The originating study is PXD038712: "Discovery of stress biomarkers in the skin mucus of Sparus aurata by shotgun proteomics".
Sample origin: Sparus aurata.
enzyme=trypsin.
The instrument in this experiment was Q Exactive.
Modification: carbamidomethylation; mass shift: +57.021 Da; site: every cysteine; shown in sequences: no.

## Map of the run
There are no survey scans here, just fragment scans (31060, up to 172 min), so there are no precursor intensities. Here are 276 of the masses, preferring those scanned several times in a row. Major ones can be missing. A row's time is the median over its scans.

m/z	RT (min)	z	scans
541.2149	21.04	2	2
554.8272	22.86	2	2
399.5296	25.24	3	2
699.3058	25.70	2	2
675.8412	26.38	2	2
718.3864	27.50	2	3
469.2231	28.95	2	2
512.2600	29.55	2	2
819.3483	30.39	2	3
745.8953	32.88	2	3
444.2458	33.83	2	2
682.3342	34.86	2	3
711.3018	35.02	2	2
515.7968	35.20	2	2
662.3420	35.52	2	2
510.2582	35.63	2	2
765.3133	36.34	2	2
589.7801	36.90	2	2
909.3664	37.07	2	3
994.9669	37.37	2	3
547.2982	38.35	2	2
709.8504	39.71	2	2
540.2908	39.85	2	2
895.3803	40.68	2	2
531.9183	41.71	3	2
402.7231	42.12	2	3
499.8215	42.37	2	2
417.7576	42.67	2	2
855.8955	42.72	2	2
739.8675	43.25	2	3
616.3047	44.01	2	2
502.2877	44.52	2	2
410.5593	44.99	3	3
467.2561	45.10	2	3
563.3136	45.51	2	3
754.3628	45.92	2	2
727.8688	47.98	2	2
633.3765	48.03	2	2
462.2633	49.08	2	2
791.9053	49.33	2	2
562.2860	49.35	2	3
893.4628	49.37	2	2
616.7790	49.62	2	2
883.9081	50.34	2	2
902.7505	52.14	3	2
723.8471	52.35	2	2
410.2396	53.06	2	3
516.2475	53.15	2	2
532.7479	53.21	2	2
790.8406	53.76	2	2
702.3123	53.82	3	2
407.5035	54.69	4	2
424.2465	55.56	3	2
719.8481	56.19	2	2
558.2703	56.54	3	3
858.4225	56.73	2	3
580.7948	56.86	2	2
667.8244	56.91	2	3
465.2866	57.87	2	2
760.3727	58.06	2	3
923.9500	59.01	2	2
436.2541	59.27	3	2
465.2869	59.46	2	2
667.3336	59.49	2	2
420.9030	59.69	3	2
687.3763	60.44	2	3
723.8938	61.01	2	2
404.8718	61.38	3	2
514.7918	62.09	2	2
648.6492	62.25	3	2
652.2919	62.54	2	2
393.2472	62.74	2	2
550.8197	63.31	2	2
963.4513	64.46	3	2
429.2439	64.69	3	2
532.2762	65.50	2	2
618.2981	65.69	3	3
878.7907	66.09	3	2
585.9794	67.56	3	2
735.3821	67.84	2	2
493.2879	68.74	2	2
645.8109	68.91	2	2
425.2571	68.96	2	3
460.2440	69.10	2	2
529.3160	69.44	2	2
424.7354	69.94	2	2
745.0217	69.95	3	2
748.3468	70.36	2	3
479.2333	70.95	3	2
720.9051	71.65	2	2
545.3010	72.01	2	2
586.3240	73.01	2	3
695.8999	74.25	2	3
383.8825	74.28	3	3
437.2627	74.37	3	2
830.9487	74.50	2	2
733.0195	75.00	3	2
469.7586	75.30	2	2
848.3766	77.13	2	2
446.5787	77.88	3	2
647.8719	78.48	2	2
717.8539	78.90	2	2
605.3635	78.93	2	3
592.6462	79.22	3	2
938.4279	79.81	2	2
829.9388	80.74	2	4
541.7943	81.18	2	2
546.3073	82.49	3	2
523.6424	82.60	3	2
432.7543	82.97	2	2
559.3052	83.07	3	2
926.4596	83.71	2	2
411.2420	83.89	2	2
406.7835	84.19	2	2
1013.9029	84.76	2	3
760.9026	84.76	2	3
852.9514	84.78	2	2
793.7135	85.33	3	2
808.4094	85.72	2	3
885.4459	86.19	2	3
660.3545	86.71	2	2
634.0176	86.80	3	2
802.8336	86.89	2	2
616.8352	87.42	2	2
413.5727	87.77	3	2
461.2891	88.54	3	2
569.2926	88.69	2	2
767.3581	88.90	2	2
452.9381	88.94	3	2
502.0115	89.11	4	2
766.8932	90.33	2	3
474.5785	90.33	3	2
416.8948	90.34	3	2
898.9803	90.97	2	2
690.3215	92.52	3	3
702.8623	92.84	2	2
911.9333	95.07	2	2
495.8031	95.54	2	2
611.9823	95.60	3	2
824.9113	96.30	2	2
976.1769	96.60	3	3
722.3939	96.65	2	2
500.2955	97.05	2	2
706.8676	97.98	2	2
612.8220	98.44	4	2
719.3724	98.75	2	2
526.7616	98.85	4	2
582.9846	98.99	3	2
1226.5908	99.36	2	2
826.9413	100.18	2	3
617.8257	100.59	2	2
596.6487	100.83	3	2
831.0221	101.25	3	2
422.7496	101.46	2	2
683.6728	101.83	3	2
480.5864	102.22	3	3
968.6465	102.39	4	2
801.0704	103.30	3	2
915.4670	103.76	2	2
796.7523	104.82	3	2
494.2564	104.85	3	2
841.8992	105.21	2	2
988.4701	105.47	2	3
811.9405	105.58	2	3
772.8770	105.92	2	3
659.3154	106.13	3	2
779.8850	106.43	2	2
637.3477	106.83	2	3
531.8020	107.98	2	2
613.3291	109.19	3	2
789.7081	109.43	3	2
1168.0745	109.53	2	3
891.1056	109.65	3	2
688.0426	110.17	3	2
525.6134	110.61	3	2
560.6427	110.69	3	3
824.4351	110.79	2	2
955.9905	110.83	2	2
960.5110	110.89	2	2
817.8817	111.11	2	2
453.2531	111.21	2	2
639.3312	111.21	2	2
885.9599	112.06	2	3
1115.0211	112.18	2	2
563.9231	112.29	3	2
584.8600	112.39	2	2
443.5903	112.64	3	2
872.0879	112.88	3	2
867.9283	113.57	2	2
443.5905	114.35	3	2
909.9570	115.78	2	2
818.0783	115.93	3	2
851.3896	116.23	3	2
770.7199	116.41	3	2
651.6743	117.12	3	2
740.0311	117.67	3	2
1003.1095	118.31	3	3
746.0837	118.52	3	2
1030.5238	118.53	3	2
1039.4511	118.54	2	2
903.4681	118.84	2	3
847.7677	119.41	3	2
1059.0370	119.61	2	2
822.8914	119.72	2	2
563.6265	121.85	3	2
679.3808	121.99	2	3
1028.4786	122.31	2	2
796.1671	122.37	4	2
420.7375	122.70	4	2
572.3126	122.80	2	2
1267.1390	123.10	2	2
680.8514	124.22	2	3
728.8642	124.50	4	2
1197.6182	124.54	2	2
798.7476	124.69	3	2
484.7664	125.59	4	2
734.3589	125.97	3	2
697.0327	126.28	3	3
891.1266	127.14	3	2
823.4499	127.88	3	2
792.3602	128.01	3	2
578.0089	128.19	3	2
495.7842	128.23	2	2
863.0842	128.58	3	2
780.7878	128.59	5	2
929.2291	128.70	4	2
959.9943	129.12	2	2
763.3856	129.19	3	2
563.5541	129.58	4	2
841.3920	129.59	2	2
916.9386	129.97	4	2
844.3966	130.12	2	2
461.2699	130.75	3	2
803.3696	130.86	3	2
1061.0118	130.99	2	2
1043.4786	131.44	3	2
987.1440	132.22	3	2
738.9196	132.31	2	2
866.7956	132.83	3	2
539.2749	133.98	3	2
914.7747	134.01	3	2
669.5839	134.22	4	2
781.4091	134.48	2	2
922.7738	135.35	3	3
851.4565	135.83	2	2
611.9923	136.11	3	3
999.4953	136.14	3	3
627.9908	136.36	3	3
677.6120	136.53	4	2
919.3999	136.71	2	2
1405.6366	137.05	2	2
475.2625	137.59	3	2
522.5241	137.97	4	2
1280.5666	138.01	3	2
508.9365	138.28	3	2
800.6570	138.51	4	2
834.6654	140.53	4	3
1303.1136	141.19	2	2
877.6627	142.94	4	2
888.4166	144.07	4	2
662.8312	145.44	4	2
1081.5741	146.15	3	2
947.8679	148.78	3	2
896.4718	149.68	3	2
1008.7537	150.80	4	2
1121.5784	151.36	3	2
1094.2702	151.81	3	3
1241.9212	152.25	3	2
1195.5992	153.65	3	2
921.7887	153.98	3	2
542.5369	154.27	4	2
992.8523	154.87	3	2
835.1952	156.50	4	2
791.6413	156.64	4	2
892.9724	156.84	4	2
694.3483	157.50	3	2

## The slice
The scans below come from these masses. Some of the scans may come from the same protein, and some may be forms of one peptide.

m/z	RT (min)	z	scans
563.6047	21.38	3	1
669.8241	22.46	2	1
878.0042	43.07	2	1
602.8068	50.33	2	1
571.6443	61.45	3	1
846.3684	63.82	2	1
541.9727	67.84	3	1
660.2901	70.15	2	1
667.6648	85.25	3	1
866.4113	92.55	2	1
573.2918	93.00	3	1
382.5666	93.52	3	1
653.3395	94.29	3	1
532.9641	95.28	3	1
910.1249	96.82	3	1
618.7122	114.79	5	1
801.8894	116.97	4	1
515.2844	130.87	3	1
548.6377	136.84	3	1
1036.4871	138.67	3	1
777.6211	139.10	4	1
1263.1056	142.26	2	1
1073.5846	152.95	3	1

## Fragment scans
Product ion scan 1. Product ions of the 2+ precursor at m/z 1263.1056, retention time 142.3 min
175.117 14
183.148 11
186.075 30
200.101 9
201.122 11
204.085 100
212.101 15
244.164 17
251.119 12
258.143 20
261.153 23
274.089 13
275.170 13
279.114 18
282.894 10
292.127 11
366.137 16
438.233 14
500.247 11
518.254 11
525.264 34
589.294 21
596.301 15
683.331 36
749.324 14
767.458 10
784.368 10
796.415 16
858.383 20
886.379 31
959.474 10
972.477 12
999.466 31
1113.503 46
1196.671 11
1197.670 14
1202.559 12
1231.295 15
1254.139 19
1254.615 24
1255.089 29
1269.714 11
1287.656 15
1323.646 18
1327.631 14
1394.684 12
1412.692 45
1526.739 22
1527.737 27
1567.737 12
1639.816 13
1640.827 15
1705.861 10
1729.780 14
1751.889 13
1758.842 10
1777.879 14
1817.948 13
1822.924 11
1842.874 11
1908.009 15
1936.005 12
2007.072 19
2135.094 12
ID: MFLGDNAHLNPINEYLSASYQK, 99%
Matched peaks:
275.170	y2
438.233	y3
525.264	y4
596.301	y5
683.331	y6
796.415	y7
959.474	y8
1202.559	y10
1412.692	y12
1526.739	y13
1639.816	y14
279.114	b2
749.324	b7
886.379	b8
999.466	b9
1113.503	b10
1323.646	b12
1729.780	b15
1842.874	b16
258.143	y2-NH3
1394.684	y12-H2O
972.477	y17-H2O^2
251.119	a2
858.383	a8
201.122	internal LS
212.101	internal NP
292.127	internal YQ
1527.737	y13 M+1
1640.827	y14 M+1

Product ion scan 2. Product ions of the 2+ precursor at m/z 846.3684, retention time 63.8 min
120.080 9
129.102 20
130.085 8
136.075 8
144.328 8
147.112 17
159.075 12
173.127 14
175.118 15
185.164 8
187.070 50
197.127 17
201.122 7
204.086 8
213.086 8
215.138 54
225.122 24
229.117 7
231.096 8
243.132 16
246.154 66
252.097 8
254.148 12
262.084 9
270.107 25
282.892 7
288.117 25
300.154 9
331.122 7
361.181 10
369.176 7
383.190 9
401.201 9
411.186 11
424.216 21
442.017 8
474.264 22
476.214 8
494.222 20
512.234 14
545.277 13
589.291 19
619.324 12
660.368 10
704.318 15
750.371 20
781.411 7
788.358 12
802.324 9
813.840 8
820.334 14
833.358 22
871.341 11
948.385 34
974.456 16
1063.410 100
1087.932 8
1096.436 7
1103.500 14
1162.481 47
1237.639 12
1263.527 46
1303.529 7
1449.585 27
ID: ELGETVDDEDDLDAR, 99%
Matched peaks:
175.118	y1
246.154	y2
361.181	y3
474.264	y4
589.291	y5
704.318	y6
833.358	y7
948.385	y8
1063.410	y9
1162.481	y10
1263.527	y11
1449.585	y13
243.132	b2
300.154	b3
225.122	b2-H2O
411.186	b4-H2O
512.234	b5-H2O
215.138	a2
159.075	internal GE-CO
173.127	internal TV-CO
187.070	internal GE
201.122	internal TV
213.086	internal ET-H2O
229.117	internal DL
231.096	internal ET
270.107	internal GET-H2O
288.117	internal GET
401.201	internal LGET

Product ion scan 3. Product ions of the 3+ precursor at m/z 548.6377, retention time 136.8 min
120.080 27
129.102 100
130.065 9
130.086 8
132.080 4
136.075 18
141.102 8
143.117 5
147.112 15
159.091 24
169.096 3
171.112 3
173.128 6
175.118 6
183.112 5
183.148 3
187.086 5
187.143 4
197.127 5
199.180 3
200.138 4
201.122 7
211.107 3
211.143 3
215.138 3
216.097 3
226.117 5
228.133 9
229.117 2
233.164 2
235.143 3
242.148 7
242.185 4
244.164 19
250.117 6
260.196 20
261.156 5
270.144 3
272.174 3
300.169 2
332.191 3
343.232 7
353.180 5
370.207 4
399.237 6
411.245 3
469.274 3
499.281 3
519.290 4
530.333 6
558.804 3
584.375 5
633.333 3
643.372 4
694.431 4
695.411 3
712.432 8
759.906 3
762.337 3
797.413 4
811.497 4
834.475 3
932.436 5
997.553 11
ID: no confident match

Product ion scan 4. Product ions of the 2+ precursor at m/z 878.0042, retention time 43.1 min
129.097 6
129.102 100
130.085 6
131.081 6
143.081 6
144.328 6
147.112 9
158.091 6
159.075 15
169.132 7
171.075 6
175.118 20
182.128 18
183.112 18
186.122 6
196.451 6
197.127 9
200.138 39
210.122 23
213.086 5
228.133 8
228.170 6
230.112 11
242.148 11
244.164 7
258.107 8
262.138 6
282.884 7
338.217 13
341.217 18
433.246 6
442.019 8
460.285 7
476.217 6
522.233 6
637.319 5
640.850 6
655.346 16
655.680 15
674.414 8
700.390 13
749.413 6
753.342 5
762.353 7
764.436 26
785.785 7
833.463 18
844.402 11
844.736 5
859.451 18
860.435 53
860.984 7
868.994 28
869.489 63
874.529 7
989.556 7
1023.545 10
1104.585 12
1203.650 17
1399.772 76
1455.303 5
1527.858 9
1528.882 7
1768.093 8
ID: QVKPVVDDSLTLQGKK, 99%
Matched peaks:
147.112	y1
460.285	y4
674.414	y6
874.529	y8
989.556	y9
1104.585	y10
1203.650	y11
1399.772	y13
700.390	y13^2
1527.858	y14
764.436	y14^2
228.133	b2
129.102	y1-H2O
130.085	y1-NH3
210.122	b2-H2O
338.217	b3-H2O
749.413	b7-NH3
200.138	a2
868.994	prec-H2O^2
869.489	prec-NH3^2
169.132	internal PV-CO
186.122	internal GK
197.127	internal PV
228.170	internal VK
242.148	internal LQ

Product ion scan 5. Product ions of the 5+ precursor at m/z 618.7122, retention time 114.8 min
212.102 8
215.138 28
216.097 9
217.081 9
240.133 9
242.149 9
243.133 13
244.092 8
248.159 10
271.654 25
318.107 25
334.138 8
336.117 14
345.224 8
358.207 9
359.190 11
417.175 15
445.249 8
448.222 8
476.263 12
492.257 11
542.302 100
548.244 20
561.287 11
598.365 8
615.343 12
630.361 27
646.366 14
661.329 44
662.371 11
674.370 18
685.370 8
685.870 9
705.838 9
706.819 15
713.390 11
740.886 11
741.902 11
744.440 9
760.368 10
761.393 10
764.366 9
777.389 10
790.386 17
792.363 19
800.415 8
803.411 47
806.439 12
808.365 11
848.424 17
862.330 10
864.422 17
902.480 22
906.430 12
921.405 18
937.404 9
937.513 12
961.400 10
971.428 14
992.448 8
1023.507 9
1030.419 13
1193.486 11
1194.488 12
ID: ALSDHHVYLEGTLLKPNMVTAGHSCPNK, 60%
Matched peaks:
358.207	y3
971.428	y9
706.819	y13^2
777.389	y21^3
760.368	b7
Probably mixed in: RFDEIM(ox)EASDGIMVAR (3+), giving y3 345.224, y4 476.263, b4 548.244, y6 646.366, b5 661.329, y7 761.393, b6 808.365, y8 848.424, b7 937.404

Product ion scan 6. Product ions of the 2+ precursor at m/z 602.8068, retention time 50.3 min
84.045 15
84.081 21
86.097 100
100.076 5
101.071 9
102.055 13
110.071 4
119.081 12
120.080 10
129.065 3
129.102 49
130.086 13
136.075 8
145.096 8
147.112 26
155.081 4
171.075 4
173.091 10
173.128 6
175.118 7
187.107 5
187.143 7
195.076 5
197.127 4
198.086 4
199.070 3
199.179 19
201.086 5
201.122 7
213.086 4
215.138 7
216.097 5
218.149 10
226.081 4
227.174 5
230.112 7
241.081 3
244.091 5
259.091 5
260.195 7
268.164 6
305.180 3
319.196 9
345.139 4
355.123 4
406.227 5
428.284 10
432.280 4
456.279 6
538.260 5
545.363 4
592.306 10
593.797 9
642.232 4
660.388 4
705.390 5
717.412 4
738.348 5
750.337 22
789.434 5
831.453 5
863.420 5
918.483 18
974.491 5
ID: QSAEEDILTAK, 99%
Matched peaks:
147.112	y1
218.149	y2
319.196	y3
432.280	y4
545.363	y5
660.388	y6
789.434	y7
216.097	b2
129.102	y1-H2O
130.086	y1-NH3
201.122	y2-NH3
198.086	b2-H2O
199.070	b2-NH3
642.232	b6-H2O
101.071	a1
593.797	prec-H2O^2
84.045	immonium E-H2O
84.081	immonium K-NH3
86.097	immonium L/I
102.055	immonium E

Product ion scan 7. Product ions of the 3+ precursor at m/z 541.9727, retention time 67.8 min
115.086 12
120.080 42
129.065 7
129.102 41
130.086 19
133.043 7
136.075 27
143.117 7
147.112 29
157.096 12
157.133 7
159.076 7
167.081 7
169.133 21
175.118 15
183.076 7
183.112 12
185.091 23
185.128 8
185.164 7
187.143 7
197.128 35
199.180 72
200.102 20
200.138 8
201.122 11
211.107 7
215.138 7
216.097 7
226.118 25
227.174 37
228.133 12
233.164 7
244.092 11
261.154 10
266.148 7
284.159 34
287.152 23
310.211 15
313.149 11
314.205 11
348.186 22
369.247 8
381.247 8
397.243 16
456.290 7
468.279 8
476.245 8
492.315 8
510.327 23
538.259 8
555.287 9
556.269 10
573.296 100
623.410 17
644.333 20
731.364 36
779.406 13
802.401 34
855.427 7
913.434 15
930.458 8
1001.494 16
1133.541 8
ID: LLSPVIAQASAPQSNK, 99%
Matched peaks:
147.112	y1
261.154	y2
348.186	y3
476.245	y4
573.296	y5
287.152	y5^2
644.333	y6
731.364	y7
802.401	y8
930.458	y9
1001.494	y10
227.174	b2
314.205	b3
510.327	b5
623.410	b6
129.102	y1-H2O
130.086	y1-NH3
555.287	y5-H2O
556.269	y5-NH3
913.434	y9-NH3
492.315	b5-H2O
199.180	a2
157.096	internal SP-CO
157.133	internal IA-CO
159.076	internal AS
167.081	internal SP-H2O
169.133	internal PV-CO
183.112	internal LS-H2O
185.091	internal SP
185.128	internal IA
197.128	internal PV
200.102	internal AQ
201.122	internal LS
216.097	internal QS
226.118	internal PQ
266.148	internal SPV-H2O
284.159	internal SPV
310.211	internal PVI
313.149	internal PQS
381.247	internal PVIA
397.243	internal LSPV

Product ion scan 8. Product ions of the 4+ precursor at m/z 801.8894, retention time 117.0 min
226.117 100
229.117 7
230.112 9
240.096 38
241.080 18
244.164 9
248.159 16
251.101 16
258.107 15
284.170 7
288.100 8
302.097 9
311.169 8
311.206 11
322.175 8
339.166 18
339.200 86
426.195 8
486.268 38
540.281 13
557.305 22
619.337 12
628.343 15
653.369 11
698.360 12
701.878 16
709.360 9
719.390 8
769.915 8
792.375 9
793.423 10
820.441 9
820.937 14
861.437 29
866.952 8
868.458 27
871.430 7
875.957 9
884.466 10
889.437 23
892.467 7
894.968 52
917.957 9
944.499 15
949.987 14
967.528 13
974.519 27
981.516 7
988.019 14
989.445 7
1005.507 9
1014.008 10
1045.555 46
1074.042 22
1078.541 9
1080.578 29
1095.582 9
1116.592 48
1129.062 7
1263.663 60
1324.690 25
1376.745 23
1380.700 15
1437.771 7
ID: EQVSSMASQTEQMQTTITQQVSQIQQHK, 99%
Matched peaks:
284.170	y2
540.281	y4
653.369	y5
868.458	y7
967.528	y8
1095.582	y9
1324.690	y11
1437.771	y12
719.390	y12^2
769.915	y13^2
820.441	y14^2
884.466	y15^2
949.987	y16^2
1014.008	y17^2
1078.541	y18^2
1129.062	y19^2
258.107	b2
875.957	y15-NH3^2
1005.507	y17-NH3^2
240.096	b2-H2O
241.080	b2-NH3
339.166	b3-H2O
426.195	b4-H2O
230.112	a2
820.937	y14^2 M+1

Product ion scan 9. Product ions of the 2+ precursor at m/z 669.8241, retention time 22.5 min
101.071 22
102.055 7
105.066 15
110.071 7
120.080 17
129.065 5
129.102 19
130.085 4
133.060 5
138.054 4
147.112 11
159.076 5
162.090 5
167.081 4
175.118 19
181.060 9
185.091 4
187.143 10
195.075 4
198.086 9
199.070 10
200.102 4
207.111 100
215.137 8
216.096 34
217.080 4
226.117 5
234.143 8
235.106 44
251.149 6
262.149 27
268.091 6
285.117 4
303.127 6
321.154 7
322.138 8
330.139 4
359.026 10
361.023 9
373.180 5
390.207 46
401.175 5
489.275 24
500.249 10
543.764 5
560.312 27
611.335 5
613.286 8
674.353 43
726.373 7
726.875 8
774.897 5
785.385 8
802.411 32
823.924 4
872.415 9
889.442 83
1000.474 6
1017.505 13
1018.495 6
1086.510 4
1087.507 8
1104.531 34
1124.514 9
ID: SFSQSQNAVQSR, 99%
Matched peaks:
175.118	y1
262.149	y2
390.207	y3
489.275	y4
560.312	y5
674.353	y6
802.411	y7
889.442	y8
1017.505	y9
1104.531	y10
235.106	b2
322.138	b3
373.180	y3-NH3
785.385	y7-NH3
872.415	y8-NH3
1000.474	y9-NH3
500.249	y9-H2O^2
1087.507	y10-NH3
543.764	y10-H2O^2
207.111	a2
198.086	internal SQ-H2O
216.096	internal SQ
285.117	internal SQS-H2O
303.127	internal SQS
330.139	internal SQN
401.175	internal SQNA
101.071	immonium Q
120.080	immonium F

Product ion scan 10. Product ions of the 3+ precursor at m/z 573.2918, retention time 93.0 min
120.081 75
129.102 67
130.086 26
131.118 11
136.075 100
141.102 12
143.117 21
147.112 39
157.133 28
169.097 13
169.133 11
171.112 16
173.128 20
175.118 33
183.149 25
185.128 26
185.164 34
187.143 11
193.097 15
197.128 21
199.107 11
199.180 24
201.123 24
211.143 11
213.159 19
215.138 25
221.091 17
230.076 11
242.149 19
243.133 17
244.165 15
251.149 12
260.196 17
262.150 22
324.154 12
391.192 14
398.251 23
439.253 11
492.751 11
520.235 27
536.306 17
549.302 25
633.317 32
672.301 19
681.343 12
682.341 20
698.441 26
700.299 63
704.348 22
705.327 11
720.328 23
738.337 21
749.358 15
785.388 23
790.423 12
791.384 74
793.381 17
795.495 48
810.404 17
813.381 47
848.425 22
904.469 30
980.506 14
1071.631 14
ID: NERDNALLSAIEESR at M+1, 99%
Matched peaks:
175.118	y1
262.150	y2
391.192	y3
520.235	y4
633.317	y5
704.348	y6
791.384	y7
904.469	y8
700.299	b6
813.381	b7
672.301	a6
785.388	a7

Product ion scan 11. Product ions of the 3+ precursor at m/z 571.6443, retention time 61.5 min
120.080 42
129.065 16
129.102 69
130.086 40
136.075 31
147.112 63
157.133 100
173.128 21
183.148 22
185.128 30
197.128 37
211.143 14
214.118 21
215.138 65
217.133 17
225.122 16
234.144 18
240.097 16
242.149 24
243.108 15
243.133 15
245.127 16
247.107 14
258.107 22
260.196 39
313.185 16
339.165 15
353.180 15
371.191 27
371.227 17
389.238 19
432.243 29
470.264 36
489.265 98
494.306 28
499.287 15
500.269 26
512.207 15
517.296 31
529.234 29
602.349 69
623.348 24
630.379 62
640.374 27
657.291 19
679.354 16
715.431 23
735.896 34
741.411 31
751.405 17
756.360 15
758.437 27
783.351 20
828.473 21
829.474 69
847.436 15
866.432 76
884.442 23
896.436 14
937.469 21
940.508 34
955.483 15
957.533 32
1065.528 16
ID: ELIREQDAQIQELK, 99%
Matched peaks:
147.112	y1
260.196	y2
389.238	y3
517.296	y4
630.379	y5
758.437	y6
829.474	y7
679.354	y11^2
735.896	y12^2
243.133	b2
884.442	b7
955.483	b8
129.102	y1-H2O
130.086	y1-NH3
371.227	y3-H2O
499.287	y4-H2O
500.269	y4-NH3
741.411	y6-NH3
225.122	b2-H2O
494.306	b4-H2O
623.348	b5-H2O
751.405	b6-H2O
866.432	b7-H2O
937.469	b8-H2O
1065.528	b9-H2O
215.138	a2
240.097	internal EQ-H2O
242.149	internal QI
258.107	internal EQ
353.180	internal IQE-H2O
371.191	internal IQE
529.234	internal REQD
Probably mixed in: AIQNLLGPTSK (2+), giving b2 185.128, y2 234.144, b3 313.185, y4 432.243, y5 489.265, y6 602.349, y7 715.431, y9 957.533

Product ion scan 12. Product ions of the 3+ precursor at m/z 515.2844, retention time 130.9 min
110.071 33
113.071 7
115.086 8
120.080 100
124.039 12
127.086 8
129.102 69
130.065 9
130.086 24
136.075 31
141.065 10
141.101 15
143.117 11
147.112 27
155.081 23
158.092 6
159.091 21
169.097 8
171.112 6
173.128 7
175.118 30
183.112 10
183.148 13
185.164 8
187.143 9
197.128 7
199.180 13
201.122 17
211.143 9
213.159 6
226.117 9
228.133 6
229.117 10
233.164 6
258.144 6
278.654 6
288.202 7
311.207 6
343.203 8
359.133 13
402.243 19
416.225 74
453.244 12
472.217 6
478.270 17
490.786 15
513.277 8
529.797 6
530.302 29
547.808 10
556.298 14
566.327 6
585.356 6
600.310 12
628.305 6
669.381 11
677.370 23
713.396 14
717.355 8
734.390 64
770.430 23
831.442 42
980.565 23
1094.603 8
ID: LKWDGLPGFQNLR, 99%
Matched peaks:
175.118	y1
288.202	y2
402.243	y3
530.302	y4
677.370	y5
734.390	y6
831.442	y7
416.225	y7^2
600.310	b5
713.396	b6
158.092	y1-NH3
513.277	y4-NH3
127.086	internal PG-CO
143.117	internal GL-CO
155.081	internal PG
171.112	internal GL
228.133	internal NL
359.133	internal WDG
472.217	internal WDGL
120.080	immonium F
159.091	immonium W
Probably mixed in: LPAGINPLTLHIMR (3+), giving b2 211.143, y4 556.298, b6 566.327, y5 669.381, y6 770.430, y8 980.565, y9 1094.603

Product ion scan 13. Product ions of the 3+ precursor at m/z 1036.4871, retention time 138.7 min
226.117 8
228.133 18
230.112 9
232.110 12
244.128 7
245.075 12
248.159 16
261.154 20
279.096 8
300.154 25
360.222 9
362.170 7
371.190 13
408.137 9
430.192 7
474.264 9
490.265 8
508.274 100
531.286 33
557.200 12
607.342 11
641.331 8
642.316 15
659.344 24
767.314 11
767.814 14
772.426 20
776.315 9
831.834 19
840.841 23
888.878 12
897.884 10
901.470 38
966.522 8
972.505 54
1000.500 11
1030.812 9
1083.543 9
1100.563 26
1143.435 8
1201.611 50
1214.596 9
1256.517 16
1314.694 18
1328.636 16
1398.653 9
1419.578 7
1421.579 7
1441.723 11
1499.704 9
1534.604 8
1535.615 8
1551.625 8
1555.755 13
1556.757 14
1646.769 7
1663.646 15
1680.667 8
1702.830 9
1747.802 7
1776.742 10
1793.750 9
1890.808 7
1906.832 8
ID: QMENADAERDIYDELLTQAEIQGNVNK, 99%
Matched peaks:
261.154	y2
360.222	y3
474.264	y4
531.286	y5
659.344	y6
772.426	y7
901.470	y8
972.505	y9
1100.563	y10
1201.611	y11
1314.694	y12
1551.625	b13
776.315	b13^2
1680.667	b14
840.841	b14^2
1793.750	b15
1906.832	b16
244.128	y2-NH3
642.316	y6-NH3
1083.543	y10-NH3
557.200	b5-NH3
1143.435	b10-NH3
1256.517	b11-NH3
1419.578	b12-NH3
1534.604	b13-NH3
767.314	b13-H2O^2
1663.646	b14-NH3
831.834	b14-H2O^2
1776.742	b15-NH3
232.110	a2
1030.812	prec-NH3^3
230.112	internal TQ
245.075	internal DE
279.096	internal YD
371.190	internal EIQ
408.137	internal YDE
430.192	internal TQAE
767.814	b13-H2O^2 M+1
1535.615	b13-NH3 M+1

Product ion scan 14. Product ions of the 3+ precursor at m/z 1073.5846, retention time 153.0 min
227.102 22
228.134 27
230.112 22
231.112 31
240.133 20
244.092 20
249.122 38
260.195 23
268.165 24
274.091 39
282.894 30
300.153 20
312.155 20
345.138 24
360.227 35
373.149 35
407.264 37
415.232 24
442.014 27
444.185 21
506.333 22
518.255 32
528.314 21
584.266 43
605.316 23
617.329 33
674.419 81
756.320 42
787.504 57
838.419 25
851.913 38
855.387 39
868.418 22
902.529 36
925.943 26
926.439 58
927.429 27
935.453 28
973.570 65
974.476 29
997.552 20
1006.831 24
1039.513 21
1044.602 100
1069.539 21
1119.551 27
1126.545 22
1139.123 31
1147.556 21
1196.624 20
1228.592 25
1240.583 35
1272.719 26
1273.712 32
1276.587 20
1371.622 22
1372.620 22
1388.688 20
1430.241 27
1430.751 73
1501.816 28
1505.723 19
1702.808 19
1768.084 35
ID: IVFPNGSIDPWHALGITQDIAADLPAVFIK, 90%
Matched peaks:
260.195	y2
407.264	y3
506.333	y4
674.419	y6
787.504	y7
902.529	y8
973.570	y9
1044.602	y10
1272.719	y12
1501.816	y14
1430.241	y27^2
360.227	b3
268.165	internal PAV
300.153	internal DIA
345.138	internal TQD
415.232	internal PAVF
528.314	internal PAVFI
584.266	internal PNGSID
605.316	internal PWHAL
1273.712	y12 M+1
1430.751	y27^2 M+1

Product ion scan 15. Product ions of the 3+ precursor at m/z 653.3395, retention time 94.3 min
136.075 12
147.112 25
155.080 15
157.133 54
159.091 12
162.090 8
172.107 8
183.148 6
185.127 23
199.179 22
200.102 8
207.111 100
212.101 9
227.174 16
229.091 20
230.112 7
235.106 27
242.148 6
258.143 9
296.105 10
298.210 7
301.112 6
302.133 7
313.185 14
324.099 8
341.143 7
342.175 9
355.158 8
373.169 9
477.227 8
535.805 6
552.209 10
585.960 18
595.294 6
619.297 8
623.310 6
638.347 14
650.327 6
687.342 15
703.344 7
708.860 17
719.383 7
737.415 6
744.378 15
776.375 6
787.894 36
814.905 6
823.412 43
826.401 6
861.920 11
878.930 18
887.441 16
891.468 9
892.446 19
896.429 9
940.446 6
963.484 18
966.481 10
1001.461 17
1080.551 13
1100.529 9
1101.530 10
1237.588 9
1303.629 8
ID: ALQASALNAWRGELSNEK, 99%
Matched peaks:
147.112	y1
477.227	y4
776.375	y7
595.294	y10^2
1303.629	y11
708.860	y12^2
744.378	y13^2
787.894	y14^2
823.412	y15^2
887.441	y16^2
185.127	b2
313.185	b3
258.143	y2-H2O
373.169	y3-NH3
230.112	y4-H2O^2
1101.530	y9-NH3
814.905	y15-NH3^2
878.930	y16-NH3^2
638.347	b7-NH3
157.133	a2
172.107	internal QA-CO
200.102	internal QA
242.148	internal LQ
159.091	immonium W

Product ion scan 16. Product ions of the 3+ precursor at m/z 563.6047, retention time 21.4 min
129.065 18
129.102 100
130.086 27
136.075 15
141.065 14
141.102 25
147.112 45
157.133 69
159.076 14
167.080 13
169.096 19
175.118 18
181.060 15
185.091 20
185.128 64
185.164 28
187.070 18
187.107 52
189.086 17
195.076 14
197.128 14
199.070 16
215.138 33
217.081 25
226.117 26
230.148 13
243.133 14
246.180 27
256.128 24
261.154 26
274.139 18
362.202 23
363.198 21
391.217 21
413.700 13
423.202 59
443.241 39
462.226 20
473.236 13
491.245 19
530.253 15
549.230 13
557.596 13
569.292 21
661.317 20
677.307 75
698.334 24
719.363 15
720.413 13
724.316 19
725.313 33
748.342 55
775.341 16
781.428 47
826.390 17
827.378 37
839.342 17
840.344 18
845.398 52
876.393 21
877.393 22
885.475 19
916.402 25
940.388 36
ID: QDTKIEEPAGEETNK, 99%
Matched peaks:
147.112	y1
261.154	y2
362.202	y3
491.245	y4
677.307	y6
748.342	y7
845.398	y8
423.202	y8^2
473.236	b4
129.102	y1-H2O
130.086	y1-NH3
569.292	b5-NH3
698.334	b6-NH3
826.390	b7-H2O
827.378	b7-NH3
413.700	b7-H2O^2
462.226	b8-H2O^2
557.596	prec-H2O^3
226.117	internal PAG

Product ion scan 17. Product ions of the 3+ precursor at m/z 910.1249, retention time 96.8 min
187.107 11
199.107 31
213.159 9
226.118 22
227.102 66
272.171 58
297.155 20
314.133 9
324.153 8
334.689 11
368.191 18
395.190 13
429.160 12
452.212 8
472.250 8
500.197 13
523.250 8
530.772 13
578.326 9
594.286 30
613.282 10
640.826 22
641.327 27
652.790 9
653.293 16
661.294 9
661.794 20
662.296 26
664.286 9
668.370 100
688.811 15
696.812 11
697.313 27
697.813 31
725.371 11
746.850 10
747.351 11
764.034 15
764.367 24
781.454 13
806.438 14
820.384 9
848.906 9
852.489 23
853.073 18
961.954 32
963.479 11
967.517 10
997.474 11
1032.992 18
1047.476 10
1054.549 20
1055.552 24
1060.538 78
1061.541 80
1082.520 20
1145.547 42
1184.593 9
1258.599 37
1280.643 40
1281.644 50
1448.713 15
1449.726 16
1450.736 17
ID: unidentified

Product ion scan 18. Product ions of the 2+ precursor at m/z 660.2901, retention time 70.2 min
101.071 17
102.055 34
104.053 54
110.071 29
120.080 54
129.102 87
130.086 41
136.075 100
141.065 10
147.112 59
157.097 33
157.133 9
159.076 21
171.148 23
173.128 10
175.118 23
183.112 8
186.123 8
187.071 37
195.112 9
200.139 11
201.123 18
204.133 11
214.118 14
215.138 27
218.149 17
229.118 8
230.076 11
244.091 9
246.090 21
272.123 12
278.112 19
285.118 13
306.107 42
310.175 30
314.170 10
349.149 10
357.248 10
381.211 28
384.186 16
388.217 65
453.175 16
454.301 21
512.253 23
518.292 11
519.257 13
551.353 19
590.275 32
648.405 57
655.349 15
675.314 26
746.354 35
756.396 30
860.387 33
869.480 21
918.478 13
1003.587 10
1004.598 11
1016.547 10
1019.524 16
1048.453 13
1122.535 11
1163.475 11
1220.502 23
ID: VGDGMNAYMAYK, 99%
Matched peaks:
147.112	y1
310.175	y2
381.211	y3
512.253	y4
675.314	y5
746.354	y6
860.387	y7
1048.453	y9
1163.475	y10
1220.502	y11
157.097	b2
272.123	b3
130.086	y1-NH3
129.102	a2
230.076	internal GDG
349.149	internal NAY
104.053	immonium M
136.075	immonium Y

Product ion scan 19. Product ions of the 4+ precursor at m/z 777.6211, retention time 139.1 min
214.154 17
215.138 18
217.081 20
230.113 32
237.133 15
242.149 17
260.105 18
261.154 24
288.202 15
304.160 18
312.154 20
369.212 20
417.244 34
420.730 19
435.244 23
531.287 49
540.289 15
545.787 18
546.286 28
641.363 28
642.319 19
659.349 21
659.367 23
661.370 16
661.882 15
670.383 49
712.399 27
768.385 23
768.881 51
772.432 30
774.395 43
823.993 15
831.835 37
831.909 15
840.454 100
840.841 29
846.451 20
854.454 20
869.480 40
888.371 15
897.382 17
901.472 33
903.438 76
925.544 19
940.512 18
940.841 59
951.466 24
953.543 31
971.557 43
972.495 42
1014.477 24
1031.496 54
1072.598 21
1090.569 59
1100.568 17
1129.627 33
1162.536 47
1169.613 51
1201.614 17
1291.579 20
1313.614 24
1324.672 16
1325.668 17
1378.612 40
The same neutral mass as scan 13, in a different charge state and at about the same time. Shared peaks include that scan's b14^2, y2, y5, y6, y7, y8, y10 and y11.
ID: QMENADAERDIYDELLTQAEIQGNVNK, 90%
Matched peaks:
261.154	y2
531.287	y5
659.349	y6
772.432	y7
901.472	y8
1100.568	y10
1201.614	y11
260.105	b2
840.841	b14^2
897.382	b15^2
642.319	y6-NH3
831.835	b14-H2O^2
888.371	b15-H2O^2

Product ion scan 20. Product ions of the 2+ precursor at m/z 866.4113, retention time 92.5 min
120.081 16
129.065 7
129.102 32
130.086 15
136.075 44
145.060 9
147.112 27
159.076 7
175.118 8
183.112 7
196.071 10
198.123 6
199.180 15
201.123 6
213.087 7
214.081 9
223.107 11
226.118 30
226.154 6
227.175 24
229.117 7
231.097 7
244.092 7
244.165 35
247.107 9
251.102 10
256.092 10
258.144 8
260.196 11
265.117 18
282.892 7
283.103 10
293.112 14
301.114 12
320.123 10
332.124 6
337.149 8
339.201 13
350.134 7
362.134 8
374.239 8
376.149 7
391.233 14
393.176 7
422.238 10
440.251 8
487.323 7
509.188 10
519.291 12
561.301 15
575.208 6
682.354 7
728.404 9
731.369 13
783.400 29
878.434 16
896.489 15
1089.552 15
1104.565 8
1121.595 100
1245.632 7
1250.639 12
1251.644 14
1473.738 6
ID: GSSSYEPQITYQFPK, 99%
Matched peaks:
147.112	y1
244.165	y2
391.233	y3
519.291	y4
682.354	y5
783.400	y6
896.489	y7
1121.595	y9
561.301	y9^2
1250.639	y10
145.060	b2
129.102	y1-H2O
130.086	y1-NH3
226.154	y2-H2O
1104.565	y9-NH3
214.081	b3-H2O
301.114	b4-H2O
198.123	internal PQ-CO
223.107	internal SY-CO
226.118	internal PQ
247.107	internal TY-H2O
251.102	internal SY
265.117	internal TY
293.112	internal YE
339.201	internal PQI
393.176	internal TYQ
440.251	internal PQIT
731.369	internal PQITYQ
120.081	immonium F
136.075	immonium Y
1251.644	y10 M+1

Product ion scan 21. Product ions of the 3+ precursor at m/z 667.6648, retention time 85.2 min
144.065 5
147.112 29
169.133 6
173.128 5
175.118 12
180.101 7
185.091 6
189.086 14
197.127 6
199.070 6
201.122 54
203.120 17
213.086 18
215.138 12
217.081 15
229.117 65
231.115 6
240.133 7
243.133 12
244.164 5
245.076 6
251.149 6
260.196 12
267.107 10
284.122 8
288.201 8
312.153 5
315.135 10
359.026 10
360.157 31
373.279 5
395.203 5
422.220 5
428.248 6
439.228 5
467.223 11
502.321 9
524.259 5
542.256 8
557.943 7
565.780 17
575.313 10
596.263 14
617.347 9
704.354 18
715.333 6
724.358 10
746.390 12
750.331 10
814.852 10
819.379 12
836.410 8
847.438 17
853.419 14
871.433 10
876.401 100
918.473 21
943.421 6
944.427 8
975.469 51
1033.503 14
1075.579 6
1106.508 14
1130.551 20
ID: DTLHEKFPDATEDELLK, 99%
Matched peaks:
147.112	y1
260.196	y2
373.279	y3
502.321	y4
617.347	y5
746.390	y6
847.438	y7
918.473	y8
1033.503	y9
1130.551	y10
565.780	y10^2
836.410	y14^2
557.943	y14^3
217.081	b2
467.223	b4
596.263	b5
724.358	b6
871.433	b7
542.256	b9^2
750.331	b13^2
814.852	b14^2
199.070	b2-H2O
312.153	b3-H2O
853.419	b7-H2O
189.086	a2
439.228	a4
284.122	internal PDA
395.203	internal HEK
Probably mixed in: DLMVGDEASELR (2+), giving y1 175.118, b2 229.117, y2 288.201, b3 360.157, y5 575.313, y6 704.354, y7 819.379, y8 876.401, y9 975.469, y10 1106.508

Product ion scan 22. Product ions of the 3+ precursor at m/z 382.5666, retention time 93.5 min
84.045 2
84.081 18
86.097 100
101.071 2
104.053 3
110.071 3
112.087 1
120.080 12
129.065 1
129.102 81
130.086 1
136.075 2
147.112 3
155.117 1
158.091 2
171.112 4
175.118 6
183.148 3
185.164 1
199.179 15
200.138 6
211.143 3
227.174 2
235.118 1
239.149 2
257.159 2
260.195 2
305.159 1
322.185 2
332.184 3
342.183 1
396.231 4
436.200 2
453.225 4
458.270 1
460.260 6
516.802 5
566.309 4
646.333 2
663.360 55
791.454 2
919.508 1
ID: ILGAKPIMFR, 99%
Matched peaks:
175.118	y1
322.185	y2
453.225	y3
566.309	y4
663.360	y5
332.184	y5^2
791.454	y6
396.231	y6^2
919.508	y8
460.260	y8^2
516.802	y9^2
227.174	b2
158.091	y1-NH3
305.159	y2-NH3
436.200	y3-NH3
646.333	y5-NH3
199.179	a2
101.071	internal GA-CO
129.065	internal GA
171.112	internal LG
183.148	internal PI-CO
200.138	internal AK
211.143	internal PI
257.159	internal GAK
342.183	internal PIM
84.081	immonium K-NH3
86.097	immonium L/I
104.053	immonium M
112.087	immonium R-NH3
120.080	immonium F

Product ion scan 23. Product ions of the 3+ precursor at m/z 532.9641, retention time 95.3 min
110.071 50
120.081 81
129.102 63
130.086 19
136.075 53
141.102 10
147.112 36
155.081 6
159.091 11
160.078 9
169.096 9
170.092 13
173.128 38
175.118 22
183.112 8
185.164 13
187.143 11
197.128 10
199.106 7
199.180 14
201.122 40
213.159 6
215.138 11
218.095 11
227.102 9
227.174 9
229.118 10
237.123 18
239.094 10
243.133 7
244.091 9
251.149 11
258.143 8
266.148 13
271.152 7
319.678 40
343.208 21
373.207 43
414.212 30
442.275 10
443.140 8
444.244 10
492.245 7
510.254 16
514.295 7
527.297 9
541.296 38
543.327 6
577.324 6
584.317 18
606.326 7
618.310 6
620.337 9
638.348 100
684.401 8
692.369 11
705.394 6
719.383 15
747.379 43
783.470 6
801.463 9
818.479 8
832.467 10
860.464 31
ID: YLHIGYIVPPAPEK, 99%
Matched peaks:
147.112	y1
373.207	y3
444.244	y4
541.296	y5
271.152	y5^2
638.348	y6
319.678	y6^2
414.212	b3
527.297	b4
584.317	b5
747.379	b6
860.464	b7
577.324	b10^2
129.102	y1-H2O
130.086	y1-NH3
258.143	y2-H2O
620.337	y6-H2O
719.383	a6
832.467	a7
141.102	internal PA-CO
169.096	internal PA
185.164	internal IV-CO
197.128	internal VP
199.106	internal PE-CO
213.159	internal IV
227.102	internal PE
251.149	internal LH
266.148	internal PPA
492.245	internal PPAPE
110.071	immonium H
136.075	immonium Y

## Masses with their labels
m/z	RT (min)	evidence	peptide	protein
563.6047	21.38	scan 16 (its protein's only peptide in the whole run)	QDTKIEEPAGEETNK	EPB41L3 (rests on one peptide)
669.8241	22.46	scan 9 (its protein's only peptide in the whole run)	SFSQSQNAVQSR	rabep2 (rests on one peptide)
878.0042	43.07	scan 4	QVKPVVDDSLTLQGKK	IQGAP1
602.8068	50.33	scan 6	QSAEEDILTAK	Epidermal growth factor receptor kinase substrate 8-like protein 1 (A0A671W3Y2)
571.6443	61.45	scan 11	ELIREQDAQIQELK	USO1
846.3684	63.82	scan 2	ELGETVDDEDDLDAR	USO1
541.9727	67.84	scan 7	LLSPVIAQASAPQSNK	NUP93
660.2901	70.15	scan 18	VGDGMNAYMAYK	SNX2
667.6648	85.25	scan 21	DTLHEKFPDATEDELLK	IQGAP1
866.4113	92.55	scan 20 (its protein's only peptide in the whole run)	GSSSYEPQITYQFPK	DENND2D (rests on one peptide)
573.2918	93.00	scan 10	NERDNALLSAIEESR at M+1	NUP93
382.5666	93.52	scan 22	ILGAKPIMFR	G3BP2
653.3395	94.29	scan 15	ALQASALNAWRGELSNEK	ALDOC
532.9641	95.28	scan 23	YLHIGYIVPPAPEK	SNX2
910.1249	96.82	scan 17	unknown	-
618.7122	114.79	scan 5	ALSDHHVYLEGTLLKPNMVTAGHSCPNK (uncertain)	ALDOC, if the peptide is right
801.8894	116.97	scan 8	EQVSSMASQTEQMQTTITQQVSQIQQHK	USO1
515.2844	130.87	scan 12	LKWDGLPGFQNLR	SCPEP1
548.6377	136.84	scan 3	unknown	-
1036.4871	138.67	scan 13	QMENADAERDIYDELLTQAEIQGNVNK	IQGAP1
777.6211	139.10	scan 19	QMENADAERDIYDELLTQAEIQGNVNK	IQGAP1
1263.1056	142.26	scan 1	MFLGDNAHLNPINEYLSASYQK	IQGAP1
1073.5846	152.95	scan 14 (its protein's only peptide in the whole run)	IVFPNGSIDPWHALGITQDIAADLPAVFIK	prss59 (rests on one peptide)

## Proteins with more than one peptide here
- Scans 1, 4, 13, 19 and 21: 4 peptides of IQ motif containing GTPase activating protein 1 (IQGAP1, A0A671W1W4). These scans cover residues 275-301, 1166-1182, 1237-1258 and 1437-1452 of its 1653 residues.
- Scans 2, 8 and 11: 3 peptides of General vesicular transport factor p115 (USO1, A0A671WMY0). These scans cover residues 677-718 and 938-952 of its 967 residues.
- Scans 7 and 10: 2 peptides of Nuclear pore complex protein Nup93 (NUP93, A0A671V5B0). These scans cover residues 104-118 and 646-661 of its 820 residues.
- Scans 18 and 23: 2 peptides of Sorting nexin-2 (SNX2, A0A671UT52). These scans cover residues 142-153 and 188-201 of its 513 residues.